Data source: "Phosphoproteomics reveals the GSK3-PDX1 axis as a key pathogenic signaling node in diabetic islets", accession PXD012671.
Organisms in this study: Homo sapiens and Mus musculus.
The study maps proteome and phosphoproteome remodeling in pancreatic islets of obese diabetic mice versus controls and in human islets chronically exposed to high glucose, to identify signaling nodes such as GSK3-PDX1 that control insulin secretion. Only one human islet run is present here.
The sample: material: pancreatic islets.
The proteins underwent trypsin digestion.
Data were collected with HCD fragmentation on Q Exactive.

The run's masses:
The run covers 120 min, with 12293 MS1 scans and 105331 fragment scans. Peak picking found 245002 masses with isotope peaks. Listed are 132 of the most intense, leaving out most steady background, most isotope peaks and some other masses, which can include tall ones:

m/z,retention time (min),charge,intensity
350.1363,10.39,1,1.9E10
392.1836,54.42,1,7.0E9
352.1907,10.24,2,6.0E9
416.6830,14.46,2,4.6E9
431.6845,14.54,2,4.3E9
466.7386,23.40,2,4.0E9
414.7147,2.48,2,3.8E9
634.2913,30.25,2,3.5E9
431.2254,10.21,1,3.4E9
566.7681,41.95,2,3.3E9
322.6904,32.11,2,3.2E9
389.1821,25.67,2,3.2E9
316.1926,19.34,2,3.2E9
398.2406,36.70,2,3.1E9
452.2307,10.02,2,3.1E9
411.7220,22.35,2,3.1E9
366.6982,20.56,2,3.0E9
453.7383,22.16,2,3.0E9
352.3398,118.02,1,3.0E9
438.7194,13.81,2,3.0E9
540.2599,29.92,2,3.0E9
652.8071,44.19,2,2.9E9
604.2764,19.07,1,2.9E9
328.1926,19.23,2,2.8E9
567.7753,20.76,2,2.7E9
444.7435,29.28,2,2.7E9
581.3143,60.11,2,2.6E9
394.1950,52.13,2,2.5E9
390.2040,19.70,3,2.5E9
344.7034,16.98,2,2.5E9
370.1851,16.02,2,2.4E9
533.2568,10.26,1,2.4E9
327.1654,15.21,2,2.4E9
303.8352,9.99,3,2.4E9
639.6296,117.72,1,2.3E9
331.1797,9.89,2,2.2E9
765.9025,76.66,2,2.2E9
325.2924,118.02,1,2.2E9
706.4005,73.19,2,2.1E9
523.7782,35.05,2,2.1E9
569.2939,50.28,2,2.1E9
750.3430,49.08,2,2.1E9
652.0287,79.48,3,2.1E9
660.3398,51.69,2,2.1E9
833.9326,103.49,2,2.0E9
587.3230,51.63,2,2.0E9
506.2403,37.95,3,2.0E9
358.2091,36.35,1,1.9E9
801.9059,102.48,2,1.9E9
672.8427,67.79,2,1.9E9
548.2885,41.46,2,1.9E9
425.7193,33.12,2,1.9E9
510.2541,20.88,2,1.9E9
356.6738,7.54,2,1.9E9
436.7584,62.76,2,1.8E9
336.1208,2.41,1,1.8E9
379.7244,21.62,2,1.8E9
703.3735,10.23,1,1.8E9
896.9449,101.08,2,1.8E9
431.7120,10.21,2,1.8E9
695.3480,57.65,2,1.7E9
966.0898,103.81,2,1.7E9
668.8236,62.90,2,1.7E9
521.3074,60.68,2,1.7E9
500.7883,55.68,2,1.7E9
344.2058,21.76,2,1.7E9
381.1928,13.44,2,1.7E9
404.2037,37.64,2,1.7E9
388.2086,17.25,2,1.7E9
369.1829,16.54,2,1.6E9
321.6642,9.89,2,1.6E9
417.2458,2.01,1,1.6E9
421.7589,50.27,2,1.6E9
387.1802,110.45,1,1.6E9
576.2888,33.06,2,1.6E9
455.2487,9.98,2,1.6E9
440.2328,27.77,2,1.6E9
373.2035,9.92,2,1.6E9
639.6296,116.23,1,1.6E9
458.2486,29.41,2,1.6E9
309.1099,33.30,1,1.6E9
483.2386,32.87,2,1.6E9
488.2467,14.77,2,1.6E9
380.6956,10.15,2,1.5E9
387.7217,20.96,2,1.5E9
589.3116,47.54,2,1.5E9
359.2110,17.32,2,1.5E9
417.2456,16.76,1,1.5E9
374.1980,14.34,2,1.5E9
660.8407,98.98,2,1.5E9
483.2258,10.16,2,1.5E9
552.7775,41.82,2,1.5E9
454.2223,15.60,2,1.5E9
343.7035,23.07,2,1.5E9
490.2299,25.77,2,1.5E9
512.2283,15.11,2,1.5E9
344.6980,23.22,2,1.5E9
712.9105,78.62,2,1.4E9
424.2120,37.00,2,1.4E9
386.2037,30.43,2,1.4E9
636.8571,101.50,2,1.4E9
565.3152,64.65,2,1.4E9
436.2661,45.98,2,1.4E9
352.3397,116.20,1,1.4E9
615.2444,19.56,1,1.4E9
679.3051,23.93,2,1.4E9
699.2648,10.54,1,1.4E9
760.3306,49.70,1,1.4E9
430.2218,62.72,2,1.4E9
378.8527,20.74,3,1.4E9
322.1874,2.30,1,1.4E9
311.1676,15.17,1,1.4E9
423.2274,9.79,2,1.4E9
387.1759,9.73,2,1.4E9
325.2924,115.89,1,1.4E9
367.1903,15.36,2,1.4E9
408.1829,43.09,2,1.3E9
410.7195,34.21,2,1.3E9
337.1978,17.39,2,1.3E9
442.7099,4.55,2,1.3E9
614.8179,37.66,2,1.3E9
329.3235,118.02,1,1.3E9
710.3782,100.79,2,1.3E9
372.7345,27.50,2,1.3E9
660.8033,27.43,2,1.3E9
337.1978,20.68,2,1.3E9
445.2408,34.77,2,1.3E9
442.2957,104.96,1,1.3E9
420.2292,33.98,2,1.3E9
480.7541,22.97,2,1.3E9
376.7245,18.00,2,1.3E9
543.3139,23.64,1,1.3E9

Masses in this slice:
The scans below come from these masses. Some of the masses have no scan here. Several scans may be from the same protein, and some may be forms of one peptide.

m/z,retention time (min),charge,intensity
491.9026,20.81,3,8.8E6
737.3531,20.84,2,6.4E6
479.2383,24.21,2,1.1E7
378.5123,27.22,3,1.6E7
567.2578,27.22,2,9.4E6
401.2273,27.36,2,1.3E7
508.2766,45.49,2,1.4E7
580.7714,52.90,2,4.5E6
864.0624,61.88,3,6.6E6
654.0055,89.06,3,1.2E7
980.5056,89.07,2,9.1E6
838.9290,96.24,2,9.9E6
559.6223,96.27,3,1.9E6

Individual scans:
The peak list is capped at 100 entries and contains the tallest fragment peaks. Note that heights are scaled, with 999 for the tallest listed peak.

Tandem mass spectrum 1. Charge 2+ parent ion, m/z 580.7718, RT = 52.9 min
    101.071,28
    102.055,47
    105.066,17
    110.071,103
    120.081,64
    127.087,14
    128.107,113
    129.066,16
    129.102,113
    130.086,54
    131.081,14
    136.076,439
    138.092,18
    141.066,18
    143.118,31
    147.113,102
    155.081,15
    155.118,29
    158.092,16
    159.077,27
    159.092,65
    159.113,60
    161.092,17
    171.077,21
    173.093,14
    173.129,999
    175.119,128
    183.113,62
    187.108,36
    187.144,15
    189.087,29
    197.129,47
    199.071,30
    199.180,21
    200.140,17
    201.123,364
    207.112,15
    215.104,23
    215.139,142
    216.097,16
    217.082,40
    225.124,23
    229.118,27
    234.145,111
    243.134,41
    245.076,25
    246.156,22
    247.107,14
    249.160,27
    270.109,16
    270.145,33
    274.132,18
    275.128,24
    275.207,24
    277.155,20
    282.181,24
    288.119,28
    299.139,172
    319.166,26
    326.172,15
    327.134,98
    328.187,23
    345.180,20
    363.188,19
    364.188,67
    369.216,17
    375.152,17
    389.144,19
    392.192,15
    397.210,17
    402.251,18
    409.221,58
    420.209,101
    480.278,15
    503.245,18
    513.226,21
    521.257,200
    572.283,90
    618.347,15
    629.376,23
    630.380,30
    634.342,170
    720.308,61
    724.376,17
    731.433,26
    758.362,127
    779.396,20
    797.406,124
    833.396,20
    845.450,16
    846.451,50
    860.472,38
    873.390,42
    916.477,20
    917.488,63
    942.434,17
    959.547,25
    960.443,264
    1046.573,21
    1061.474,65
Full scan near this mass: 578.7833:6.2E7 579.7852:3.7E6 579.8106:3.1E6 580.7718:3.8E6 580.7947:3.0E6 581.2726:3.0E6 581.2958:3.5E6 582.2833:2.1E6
Candidates:
1. VTSDWYYAR - 99%
From: FYVE and coiled-coil domain-containing protein 1 (FYCO1, Q9BQS8)
Annotated peaks:
136.076,Y immonium
158.092,y1-NH3
159.092,W immonium
161.092,internal TS-CO
171.077,internal TS-H2O
173.129,a2
175.119,y1
183.113,b2-H2O
189.087,internal TS
201.123,b2
246.156,y2
270.145,b3-H2O
299.139,internal YY-CO
327.134,internal YY
389.144,internal SDW
392.192,y3-NH3
409.221,y3
572.283,y4
758.362,y5
873.390,y6
1061.474,y8
Probably mixed in: SIYYITGESK, 2+, precursor 580.80. Ions: y1 147.113, y2 234.145, y3 363.188, b3 364.188, y4 420.209, y5 521.257, y6 634.342, y7 797.406

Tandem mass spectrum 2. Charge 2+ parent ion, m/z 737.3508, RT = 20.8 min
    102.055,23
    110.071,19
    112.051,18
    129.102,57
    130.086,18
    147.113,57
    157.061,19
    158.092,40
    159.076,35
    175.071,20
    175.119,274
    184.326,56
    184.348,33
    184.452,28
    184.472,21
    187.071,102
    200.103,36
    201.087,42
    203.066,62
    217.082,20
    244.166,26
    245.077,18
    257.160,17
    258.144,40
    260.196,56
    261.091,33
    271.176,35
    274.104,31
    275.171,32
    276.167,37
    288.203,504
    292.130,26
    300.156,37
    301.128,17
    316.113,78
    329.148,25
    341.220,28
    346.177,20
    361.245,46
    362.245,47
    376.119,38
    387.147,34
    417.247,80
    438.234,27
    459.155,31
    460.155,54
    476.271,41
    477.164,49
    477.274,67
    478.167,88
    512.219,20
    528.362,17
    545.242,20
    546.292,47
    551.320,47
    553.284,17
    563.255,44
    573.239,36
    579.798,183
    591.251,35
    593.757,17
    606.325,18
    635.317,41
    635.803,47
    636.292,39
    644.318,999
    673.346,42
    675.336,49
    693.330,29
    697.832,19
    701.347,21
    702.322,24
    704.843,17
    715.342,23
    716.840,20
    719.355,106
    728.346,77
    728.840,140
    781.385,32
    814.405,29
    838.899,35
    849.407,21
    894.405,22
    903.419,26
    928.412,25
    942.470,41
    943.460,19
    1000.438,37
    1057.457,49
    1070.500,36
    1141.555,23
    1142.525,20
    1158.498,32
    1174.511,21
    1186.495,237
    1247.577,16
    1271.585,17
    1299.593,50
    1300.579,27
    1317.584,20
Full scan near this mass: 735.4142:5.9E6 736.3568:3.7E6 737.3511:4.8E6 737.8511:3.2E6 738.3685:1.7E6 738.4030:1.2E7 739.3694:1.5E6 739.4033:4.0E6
Candidates:
1. ADEAQQREEELR - 99%
From: FYVE and coiled-coil domain-containing protein 1 (FYCO1, Q9BQS8)
Annotated peaks:
102.055,E immonium
158.092,y1-NH3
159.076,a2
175.119,y1
187.071,b2
200.103,internal AQ
201.087,internal EA
217.082,internal DE-CO
245.077,internal DE
271.176,y2-NH3
288.203,y2
316.113,b3
329.148,internal EAQ
387.147,b4
417.247,y3
546.292,y4
579.798,y9^2
593.757,b10^2
635.317,y10-H2O^2
635.803,y10-NH3^2
644.318,y10^2
675.336,y5
728.346,precursor-H2O^2
728.840,precursor-NH3^2
814.405,y6-NH3
928.412,b8
942.470,y7-NH3
1057.457,b9
1141.555,y9-NH3
1158.498,a10
1186.495,b10
1271.585,a11
1299.593,b11

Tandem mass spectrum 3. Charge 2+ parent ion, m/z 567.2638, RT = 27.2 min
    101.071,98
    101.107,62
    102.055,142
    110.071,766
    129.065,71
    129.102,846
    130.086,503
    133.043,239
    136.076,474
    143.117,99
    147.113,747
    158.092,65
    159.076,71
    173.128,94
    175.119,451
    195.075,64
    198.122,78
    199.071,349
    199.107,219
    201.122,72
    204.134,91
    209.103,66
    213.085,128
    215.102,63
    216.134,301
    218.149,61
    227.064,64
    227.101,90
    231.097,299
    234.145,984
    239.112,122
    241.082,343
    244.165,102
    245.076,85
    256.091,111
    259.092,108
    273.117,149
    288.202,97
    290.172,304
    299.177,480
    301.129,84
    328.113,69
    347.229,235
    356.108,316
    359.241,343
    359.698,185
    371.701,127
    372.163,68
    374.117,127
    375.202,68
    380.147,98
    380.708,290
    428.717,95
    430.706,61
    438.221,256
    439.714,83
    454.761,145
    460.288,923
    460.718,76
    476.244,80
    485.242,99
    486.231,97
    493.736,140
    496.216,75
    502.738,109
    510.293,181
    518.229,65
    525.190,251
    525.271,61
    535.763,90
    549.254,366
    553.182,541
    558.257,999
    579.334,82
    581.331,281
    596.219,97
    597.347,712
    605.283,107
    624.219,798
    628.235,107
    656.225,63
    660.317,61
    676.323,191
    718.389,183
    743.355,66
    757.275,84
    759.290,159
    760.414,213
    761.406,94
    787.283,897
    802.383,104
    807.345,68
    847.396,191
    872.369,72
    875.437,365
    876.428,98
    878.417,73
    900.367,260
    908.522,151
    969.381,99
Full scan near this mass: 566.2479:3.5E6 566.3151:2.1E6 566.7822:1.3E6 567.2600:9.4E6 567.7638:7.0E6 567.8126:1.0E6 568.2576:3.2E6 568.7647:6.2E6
Candidates:
1. EEDYHTALR - 99%
From: FYVE and coiled-coil domain-containing protein 1 (FYCO1, Q9BQS8)
Annotated peaks:
102.055,a1
110.071,H immonium
136.076,Y immonium
158.092,y1-NH3
175.119,y1
231.097,a2
241.082,b2-H2O
259.092,b2
288.202,y2
290.172,y5-H2O^2
299.177,y5^2
356.108,b3-H2O
359.241,y3
371.701,y6-H2O^2
374.117,b3
380.708,y6^2
438.221,y7^2
460.288,y4
493.736,y8-H2O^2
502.738,y8^2
558.257,precursor-H2O^2
579.334,y5-H2O
597.347,y5
656.225,b5-H2O
757.275,b6-H2O
760.414,y6
875.437,y7

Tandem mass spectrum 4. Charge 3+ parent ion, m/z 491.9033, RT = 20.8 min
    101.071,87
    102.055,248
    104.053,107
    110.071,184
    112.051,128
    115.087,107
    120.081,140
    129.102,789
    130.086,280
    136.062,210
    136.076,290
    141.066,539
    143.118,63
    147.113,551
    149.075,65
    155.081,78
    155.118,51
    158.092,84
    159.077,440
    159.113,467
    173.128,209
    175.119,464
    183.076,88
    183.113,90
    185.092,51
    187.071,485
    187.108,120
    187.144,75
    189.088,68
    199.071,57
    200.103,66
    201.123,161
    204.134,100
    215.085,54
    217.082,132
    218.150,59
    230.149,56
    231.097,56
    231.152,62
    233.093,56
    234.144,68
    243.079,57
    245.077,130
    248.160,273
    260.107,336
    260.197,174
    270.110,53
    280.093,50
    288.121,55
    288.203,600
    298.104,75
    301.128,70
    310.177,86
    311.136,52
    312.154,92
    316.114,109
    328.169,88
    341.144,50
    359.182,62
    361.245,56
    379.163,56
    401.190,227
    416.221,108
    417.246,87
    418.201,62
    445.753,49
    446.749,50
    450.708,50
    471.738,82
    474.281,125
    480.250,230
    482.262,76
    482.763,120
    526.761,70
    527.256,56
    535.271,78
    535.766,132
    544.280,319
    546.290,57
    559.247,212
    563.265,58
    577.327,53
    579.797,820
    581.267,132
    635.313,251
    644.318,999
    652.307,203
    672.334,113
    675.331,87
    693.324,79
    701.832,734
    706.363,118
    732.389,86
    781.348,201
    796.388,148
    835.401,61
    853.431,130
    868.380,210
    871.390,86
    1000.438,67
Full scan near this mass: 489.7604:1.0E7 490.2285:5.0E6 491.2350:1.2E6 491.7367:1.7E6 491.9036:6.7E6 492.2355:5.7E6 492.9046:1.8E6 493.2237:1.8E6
The same neutral mass as scan 2, at another charge and at about the same time. Recurring here: scan 2's b3, y1, y2, y3, y4, y5, y9^2 and y10^2.
Candidates:
1. ADEAQQREEELR - 99%
From: FYVE and coiled-coil domain-containing protein 1 (FYCO1, Q9BQS8)
Annotated peaks:
101.071,Q immonium
102.055,E immonium
158.092,y1-NH3
159.077,a2
175.119,y1
187.071,b2
288.121,a3
288.203,y2
298.104,b3-H2O
316.114,b3
416.221,y6^2
417.246,y3
471.738,y7-NH3^2
480.250,y7^2
535.271,y8-H2O^2
535.766,y8-NH3^2
544.280,y8^2
546.290,y4
579.797,y9^2
635.313,y10-H2O^2
644.318,y10^2
675.331,y5
693.324,y11-NH3^2
701.832,y11^2

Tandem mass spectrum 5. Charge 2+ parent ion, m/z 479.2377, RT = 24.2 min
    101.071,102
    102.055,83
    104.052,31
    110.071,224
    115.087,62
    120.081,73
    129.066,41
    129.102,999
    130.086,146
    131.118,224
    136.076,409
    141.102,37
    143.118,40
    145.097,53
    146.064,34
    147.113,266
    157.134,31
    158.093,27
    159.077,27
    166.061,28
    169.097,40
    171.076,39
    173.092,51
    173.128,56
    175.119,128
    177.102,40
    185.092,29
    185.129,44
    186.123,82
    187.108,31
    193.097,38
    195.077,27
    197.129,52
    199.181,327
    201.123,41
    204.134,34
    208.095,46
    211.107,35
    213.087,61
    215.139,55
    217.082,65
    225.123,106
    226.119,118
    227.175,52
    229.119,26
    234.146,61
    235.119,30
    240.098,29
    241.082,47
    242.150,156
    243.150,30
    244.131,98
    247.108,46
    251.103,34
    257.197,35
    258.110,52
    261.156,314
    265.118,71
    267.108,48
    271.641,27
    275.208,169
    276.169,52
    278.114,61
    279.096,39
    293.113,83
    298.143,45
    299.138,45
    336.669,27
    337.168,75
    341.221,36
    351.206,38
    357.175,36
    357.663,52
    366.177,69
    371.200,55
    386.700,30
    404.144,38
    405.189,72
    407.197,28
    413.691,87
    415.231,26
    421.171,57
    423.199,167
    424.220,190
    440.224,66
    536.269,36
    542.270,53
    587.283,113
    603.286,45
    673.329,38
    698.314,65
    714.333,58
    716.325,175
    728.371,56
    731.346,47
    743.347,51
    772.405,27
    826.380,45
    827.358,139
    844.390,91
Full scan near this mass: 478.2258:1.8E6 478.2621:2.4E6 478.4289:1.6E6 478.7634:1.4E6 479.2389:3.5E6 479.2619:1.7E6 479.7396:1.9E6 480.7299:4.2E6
Candidates:
1. IQEYYNK - 99%
From: FYVE and coiled-coil domain-containing protein 1 (FYCO1, Q9BQS8)
Annotated peaks:
101.071,Q immonium
102.055,E immonium
129.102,y1-H2O
130.086,y1-NH3
136.076,Y immonium
147.113,y1
225.123,b2-NH3
242.150,b2
244.131,y2-NH3
261.156,y2
407.197,y3-NH3
413.691,y6-H2O^2
421.171,internal QEY
424.220,y3
587.283,y4
698.314,y5-H2O
716.325,y5
826.380,y6-H2O
827.358,y6-NH3
844.390,y6

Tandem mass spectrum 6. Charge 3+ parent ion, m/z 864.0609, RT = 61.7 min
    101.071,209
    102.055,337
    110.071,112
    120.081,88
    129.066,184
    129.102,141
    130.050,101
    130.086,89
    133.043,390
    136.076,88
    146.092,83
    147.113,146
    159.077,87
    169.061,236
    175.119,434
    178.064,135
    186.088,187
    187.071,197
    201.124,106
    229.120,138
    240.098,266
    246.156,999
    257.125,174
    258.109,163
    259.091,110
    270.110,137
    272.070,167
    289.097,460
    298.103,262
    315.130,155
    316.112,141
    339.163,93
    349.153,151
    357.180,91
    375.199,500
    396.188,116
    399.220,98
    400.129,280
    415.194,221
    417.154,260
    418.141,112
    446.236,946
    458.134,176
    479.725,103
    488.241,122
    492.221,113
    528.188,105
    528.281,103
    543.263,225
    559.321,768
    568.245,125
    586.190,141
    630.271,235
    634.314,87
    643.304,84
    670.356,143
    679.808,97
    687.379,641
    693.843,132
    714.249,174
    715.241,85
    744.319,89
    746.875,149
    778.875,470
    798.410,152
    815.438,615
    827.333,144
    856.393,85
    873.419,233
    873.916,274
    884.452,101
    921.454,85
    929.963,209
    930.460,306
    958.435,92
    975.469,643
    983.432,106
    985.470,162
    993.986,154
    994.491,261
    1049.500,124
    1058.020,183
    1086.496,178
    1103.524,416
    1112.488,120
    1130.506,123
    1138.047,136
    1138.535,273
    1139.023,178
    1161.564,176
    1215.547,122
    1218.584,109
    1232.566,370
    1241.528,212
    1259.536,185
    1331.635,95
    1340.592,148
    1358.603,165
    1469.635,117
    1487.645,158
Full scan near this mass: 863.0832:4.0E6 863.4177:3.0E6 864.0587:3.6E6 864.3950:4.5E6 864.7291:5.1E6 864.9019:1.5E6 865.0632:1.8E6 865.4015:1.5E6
Candidates:
1. EGEC(cam)QQLREEVEQC(cam)QQLAEAR - 99%
From: FYVE and coiled-coil domain-containing protein 1 (FYCO1, Q9BQS8)
Annotated peaks:
101.071,Q immonium
102.055,a1
133.043,C(cam) immonium
159.077,a2
169.061,b2-H2O
175.119,y1
187.071,b2
201.124,internal EV-CO
229.120,internal EV
240.098,internal EQ-H2O
246.156,y2
257.125,internal QQ
258.109,internal EQ
259.091,internal EE
289.097,internal C(cam)Q
298.103,b3-H2O
316.112,b3
357.180,internal VEQ
375.199,y3
399.220,y7-H2O^2
400.129,internal EC(cam)Q-H2O
415.194,internal REE
417.154,internal C(cam)QQ
418.141,internal EC(cam)Q
446.236,y4
458.134,b4-H2O
479.725,y8-NH3^2
488.241,y8^2
492.221,b8-H2O^2
528.281,internal LREE
543.263,y9-H2O^2
559.321,y5
586.190,b5-H2O
630.271,b10^2
670.356,y6-NH3
679.808,b11^2
687.379,y6
714.249,b6-H2O
715.241,b6-NH3
744.319,b12^2
798.410,y7-NH3
815.438,y7
827.333,b7-H2O
873.419,y14^2
873.916,y14^2 M+1
921.454,y15-NH3^2
929.963,y15^2
930.460,y15^2 M+1
958.435,y8-NH3
975.469,y8
983.432,b8-H2O
985.470,y16-NH3^2
993.986,y16^2
994.491,y16^2 M+1
1049.500,y17-NH3^2
1058.020,y17^2
1086.496,y9-NH3
1103.524,y9
1112.488,b9-H2O
1138.047,y18^2
1215.547,y10-NH3
1232.566,y10
1241.528,b10-H2O
1259.536,b10
1331.635,y11
1340.592,b11-H2O
1358.603,b11
1469.635,b12-H2O
1487.645,b12

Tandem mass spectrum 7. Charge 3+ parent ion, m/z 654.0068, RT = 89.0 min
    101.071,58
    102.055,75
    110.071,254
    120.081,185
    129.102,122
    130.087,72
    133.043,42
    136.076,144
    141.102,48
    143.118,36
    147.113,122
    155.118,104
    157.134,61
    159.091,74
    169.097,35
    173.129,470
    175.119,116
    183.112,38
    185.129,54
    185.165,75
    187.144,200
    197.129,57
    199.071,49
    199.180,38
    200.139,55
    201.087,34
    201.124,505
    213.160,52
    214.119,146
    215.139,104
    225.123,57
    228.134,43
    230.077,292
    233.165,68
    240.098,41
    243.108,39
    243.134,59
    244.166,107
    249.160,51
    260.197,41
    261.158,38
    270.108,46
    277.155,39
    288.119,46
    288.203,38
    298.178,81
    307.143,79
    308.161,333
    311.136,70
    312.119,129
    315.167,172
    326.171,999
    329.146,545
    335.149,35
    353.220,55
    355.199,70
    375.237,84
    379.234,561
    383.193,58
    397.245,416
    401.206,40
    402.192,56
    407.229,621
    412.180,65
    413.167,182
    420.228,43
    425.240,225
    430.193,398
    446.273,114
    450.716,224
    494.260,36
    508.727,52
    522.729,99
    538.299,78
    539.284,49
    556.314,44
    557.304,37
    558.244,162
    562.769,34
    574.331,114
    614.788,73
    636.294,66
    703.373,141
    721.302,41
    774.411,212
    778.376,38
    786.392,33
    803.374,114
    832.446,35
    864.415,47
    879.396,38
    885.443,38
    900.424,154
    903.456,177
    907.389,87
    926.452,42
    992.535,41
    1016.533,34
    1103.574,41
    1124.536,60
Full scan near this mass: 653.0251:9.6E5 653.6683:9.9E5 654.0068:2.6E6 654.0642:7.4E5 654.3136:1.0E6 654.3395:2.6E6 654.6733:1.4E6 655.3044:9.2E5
Candidates:
1. ESAIQGSLASLEAEQASIR - 90%
From: FYVE and coiled-coil domain-containing protein 1 (FYCO1, Q9BQS8)
Annotated peaks:
101.071,Q immonium
102.055,a1
175.119,y1
199.071,b2-H2O
270.108,b3-H2O
288.119,b3
288.203,y2
375.237,y3
383.193,b4-H2O
401.206,b4
446.273,y4
557.304,y5-NH3
574.331,y5
703.373,y6
774.411,y7
786.392,b8
885.443,y8-H2O
903.456,y8
926.452,b10-H2O
1016.533,y9
1103.574,y10

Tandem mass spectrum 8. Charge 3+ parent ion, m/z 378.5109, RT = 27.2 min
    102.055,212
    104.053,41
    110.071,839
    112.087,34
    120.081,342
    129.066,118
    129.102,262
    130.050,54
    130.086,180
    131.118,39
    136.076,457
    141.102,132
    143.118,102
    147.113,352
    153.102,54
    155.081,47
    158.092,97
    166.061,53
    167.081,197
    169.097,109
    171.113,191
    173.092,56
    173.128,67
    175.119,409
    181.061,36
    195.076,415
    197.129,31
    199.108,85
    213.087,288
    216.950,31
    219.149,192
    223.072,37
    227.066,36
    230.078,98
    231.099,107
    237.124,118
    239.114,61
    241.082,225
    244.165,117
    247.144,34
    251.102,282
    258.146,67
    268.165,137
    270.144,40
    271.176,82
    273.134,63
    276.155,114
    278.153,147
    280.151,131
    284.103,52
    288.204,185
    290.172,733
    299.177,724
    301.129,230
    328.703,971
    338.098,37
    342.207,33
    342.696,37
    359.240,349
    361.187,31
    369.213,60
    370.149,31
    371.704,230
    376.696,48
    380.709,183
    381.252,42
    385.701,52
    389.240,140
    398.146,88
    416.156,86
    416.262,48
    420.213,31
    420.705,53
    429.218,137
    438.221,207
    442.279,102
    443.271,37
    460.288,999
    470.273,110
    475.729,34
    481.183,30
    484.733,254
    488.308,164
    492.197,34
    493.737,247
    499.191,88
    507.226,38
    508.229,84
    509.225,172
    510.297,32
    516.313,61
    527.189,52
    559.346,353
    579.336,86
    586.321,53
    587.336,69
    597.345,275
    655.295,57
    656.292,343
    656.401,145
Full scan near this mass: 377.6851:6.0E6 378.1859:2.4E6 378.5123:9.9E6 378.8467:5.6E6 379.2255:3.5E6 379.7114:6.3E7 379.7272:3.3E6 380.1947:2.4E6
The same neutral mass as scan 3, in a different charge state and at about the same time. The peaks in common include that scan's y1, y2, y3, y4, y5, y5^2, y6^2 and y7^2.
Candidates:
1. EEDYHTALR - 99%
From: FYVE and coiled-coil domain-containing protein 1 (FYCO1, Q9BQS8)
Annotated peaks:
102.055,a1
110.071,H immonium
112.087,R-NH3 immonium
136.076,Y immonium
155.081,internal TA-H2O
158.092,y1-NH3
173.092,internal TA
175.119,y1
231.099,a2
239.114,internal HT
241.082,b2-H2O
271.176,y2-NH3
273.134,internal YH-CO
288.204,y2
290.172,y5-H2O^2
299.177,y5^2
301.129,internal YH
359.240,y3
371.704,y6-H2O^2
380.709,y6^2
416.156,internal DYH
429.218,y7-H2O^2
438.221,y7^2
442.279,y4-H2O
460.288,y4
493.737,y8-H2O^2
579.336,y5-H2O
597.345,y5

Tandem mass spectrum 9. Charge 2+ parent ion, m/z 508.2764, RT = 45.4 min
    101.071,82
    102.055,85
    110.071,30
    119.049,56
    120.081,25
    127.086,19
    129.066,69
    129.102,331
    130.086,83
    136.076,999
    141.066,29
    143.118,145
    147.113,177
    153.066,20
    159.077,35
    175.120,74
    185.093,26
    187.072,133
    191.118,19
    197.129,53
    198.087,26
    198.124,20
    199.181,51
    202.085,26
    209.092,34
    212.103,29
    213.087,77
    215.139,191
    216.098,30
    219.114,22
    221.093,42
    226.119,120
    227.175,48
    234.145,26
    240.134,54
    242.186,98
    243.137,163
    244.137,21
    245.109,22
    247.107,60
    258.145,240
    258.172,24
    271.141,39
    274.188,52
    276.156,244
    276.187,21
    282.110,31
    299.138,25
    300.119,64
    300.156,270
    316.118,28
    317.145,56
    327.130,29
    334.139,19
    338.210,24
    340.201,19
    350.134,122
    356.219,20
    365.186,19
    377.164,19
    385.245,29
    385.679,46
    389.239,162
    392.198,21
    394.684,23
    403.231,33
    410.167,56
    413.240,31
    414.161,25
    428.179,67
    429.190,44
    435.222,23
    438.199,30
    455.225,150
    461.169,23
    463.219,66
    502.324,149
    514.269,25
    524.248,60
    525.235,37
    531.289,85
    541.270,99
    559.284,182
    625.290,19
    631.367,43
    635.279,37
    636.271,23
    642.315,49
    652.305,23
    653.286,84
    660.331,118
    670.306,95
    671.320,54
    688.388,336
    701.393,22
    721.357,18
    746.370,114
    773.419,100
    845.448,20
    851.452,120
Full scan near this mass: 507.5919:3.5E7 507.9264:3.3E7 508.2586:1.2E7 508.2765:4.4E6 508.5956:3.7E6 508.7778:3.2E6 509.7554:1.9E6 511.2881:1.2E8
Candidates:
1. ELLEQEVR - 90%
From: FYVE and coiled-coil domain-containing protein 1 (FYCO1, Q9BQS8)
Annotated peaks:
101.071,Q immonium
102.055,a1
175.120,y1
215.139,a2
243.137,b2
274.188,y2
338.210,b3-H2O
356.219,b3
403.231,y3
514.269,y4-NH3
531.289,y4
642.315,y5-H2O
660.331,y5
773.419,y6

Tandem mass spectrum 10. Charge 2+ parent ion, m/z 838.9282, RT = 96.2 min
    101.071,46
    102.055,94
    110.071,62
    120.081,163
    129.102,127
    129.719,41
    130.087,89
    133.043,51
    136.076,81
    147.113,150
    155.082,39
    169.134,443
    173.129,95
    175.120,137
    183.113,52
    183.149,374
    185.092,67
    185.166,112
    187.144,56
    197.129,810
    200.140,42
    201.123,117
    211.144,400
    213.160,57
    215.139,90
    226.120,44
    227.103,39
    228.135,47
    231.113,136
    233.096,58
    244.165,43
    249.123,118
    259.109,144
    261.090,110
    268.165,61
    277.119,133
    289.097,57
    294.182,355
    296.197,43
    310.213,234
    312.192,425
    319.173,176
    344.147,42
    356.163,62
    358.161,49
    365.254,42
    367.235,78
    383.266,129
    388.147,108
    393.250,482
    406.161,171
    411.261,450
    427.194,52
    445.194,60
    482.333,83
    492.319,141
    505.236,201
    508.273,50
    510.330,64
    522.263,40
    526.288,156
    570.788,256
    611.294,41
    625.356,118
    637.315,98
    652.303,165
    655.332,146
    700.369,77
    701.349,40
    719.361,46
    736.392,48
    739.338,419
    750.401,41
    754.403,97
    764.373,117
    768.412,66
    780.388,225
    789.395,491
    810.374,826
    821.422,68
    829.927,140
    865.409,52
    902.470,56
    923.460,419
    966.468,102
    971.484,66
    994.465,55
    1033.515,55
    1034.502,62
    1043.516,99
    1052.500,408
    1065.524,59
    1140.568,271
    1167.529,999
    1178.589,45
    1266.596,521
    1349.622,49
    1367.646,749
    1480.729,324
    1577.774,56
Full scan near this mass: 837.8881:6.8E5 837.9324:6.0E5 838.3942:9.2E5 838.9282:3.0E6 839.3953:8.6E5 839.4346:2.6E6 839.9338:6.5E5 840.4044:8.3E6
Candidates:
1. VPLTVDEIASFGEGSR - 99%
From: FYVE and coiled-coil domain-containing protein 1 (FYCO1, Q9BQS8)
Annotated peaks:
102.055,E immonium
120.081,F immonium
169.134,a2
173.129,internal TV-CO
175.120,y1
183.113,internal TV-H2O
183.149,internal PL-CO
187.144,internal LT-CO
197.129,b2
201.123,internal TV
211.144,internal PL
215.139,internal LT
294.182,internal PLT-H2O
310.213,b3
312.192,internal PLT
319.173,y3
344.147,internal VDE
358.161,internal DEI
383.266,a4
393.250,b4-H2O
411.261,b4
445.194,internal TVDE
482.333,a5
492.319,b5-H2O
505.236,y5
510.330,b5
526.288,internal PLTVD
625.356,b6
652.303,y6
655.332,internal PLTVDE
736.392,b7-H2O
739.338,y7
754.403,b7
780.388,y15-H2O^2
789.395,y15^2
810.374,y8
829.927,precursor-H2O^2
923.460,y9
1052.500,y10
1167.529,y11
1266.596,y12
1349.622,y13-H2O
1367.646,y13
1480.729,y14
1577.774,y15

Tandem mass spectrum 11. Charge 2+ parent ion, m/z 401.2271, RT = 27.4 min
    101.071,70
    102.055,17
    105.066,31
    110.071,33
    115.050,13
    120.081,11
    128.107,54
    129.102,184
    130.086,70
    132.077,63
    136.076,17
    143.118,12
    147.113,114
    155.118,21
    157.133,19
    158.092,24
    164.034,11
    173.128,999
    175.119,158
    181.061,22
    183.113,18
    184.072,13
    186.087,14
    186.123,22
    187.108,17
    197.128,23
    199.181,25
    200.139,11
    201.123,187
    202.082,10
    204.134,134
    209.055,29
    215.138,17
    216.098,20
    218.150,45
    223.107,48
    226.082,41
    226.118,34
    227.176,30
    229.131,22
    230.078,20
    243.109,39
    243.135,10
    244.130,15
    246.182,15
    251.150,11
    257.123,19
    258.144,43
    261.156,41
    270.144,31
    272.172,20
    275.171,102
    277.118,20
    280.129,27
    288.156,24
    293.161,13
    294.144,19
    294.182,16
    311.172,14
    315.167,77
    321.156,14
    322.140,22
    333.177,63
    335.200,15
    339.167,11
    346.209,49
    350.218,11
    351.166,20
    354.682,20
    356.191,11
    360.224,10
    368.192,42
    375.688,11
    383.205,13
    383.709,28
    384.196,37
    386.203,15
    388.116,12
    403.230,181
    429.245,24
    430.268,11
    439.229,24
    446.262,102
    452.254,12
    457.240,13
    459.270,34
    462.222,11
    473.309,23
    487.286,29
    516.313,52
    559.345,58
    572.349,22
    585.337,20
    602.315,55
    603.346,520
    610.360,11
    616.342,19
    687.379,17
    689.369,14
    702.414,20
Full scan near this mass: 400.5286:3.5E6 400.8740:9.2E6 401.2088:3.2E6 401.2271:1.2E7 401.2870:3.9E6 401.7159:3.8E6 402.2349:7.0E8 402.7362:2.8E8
Candidates:
1. NQLLEGK - 98%
From: FYVE and coiled-coil domain-containing protein 1 (FYCO1, Q9BQS8)
Annotated peaks:
101.071,Q immonium
102.055,E immonium
129.102,y1-H2O
130.086,y1-NH3
147.113,y1
186.123,y2-H2O
187.108,y2-NH3
204.134,y2
226.082,b2-NH3
243.109,b2
315.167,y3-H2O
333.177,y3
335.200,y6-H2O^2
339.167,b3-NH3
356.191,b3
446.262,y4
452.254,b4-NH3
559.345,y5

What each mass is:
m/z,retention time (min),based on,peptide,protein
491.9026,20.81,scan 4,ADEAQQREEELR,FYCO1
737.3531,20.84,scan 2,ADEAQQREEELR,FYCO1
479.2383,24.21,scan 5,IQEYYNK,FYCO1
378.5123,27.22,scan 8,EEDYHTALR,FYCO1
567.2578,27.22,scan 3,EEDYHTALR,FYCO1
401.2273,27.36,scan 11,NQLLEGK,FYCO1
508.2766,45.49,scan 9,ELLEQEVR,FYCO1
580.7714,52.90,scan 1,VTSDWYYAR,FYCO1
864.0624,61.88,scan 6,EGEC(cam)QQLREEVEQC(cam)QQLAEAR,FYCO1
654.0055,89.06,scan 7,ESAIQGSLASLEAEQASIR,FYCO1
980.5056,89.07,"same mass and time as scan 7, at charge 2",ESAIQGSLASLEAEQASIR,FYCO1
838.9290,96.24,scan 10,VPLTVDEIASFGEGSR,FYCO1
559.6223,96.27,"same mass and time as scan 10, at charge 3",VPLTVDEIASFGEGSR,FYCO1

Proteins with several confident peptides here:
- Scans 1, 2, 3, 4, 5, 6, 7, 8, 9, 10 and 11: 9 peptides of FYVE and coiled-coil domain-containing protein 1 (FYCO1, Q9BQS8). These scans cover residues 130-138, 330-338, 502-509, 632-638, 653-671, 706-726, 860-871, 1102-1108 and 1350-1365 of its 1478 residues.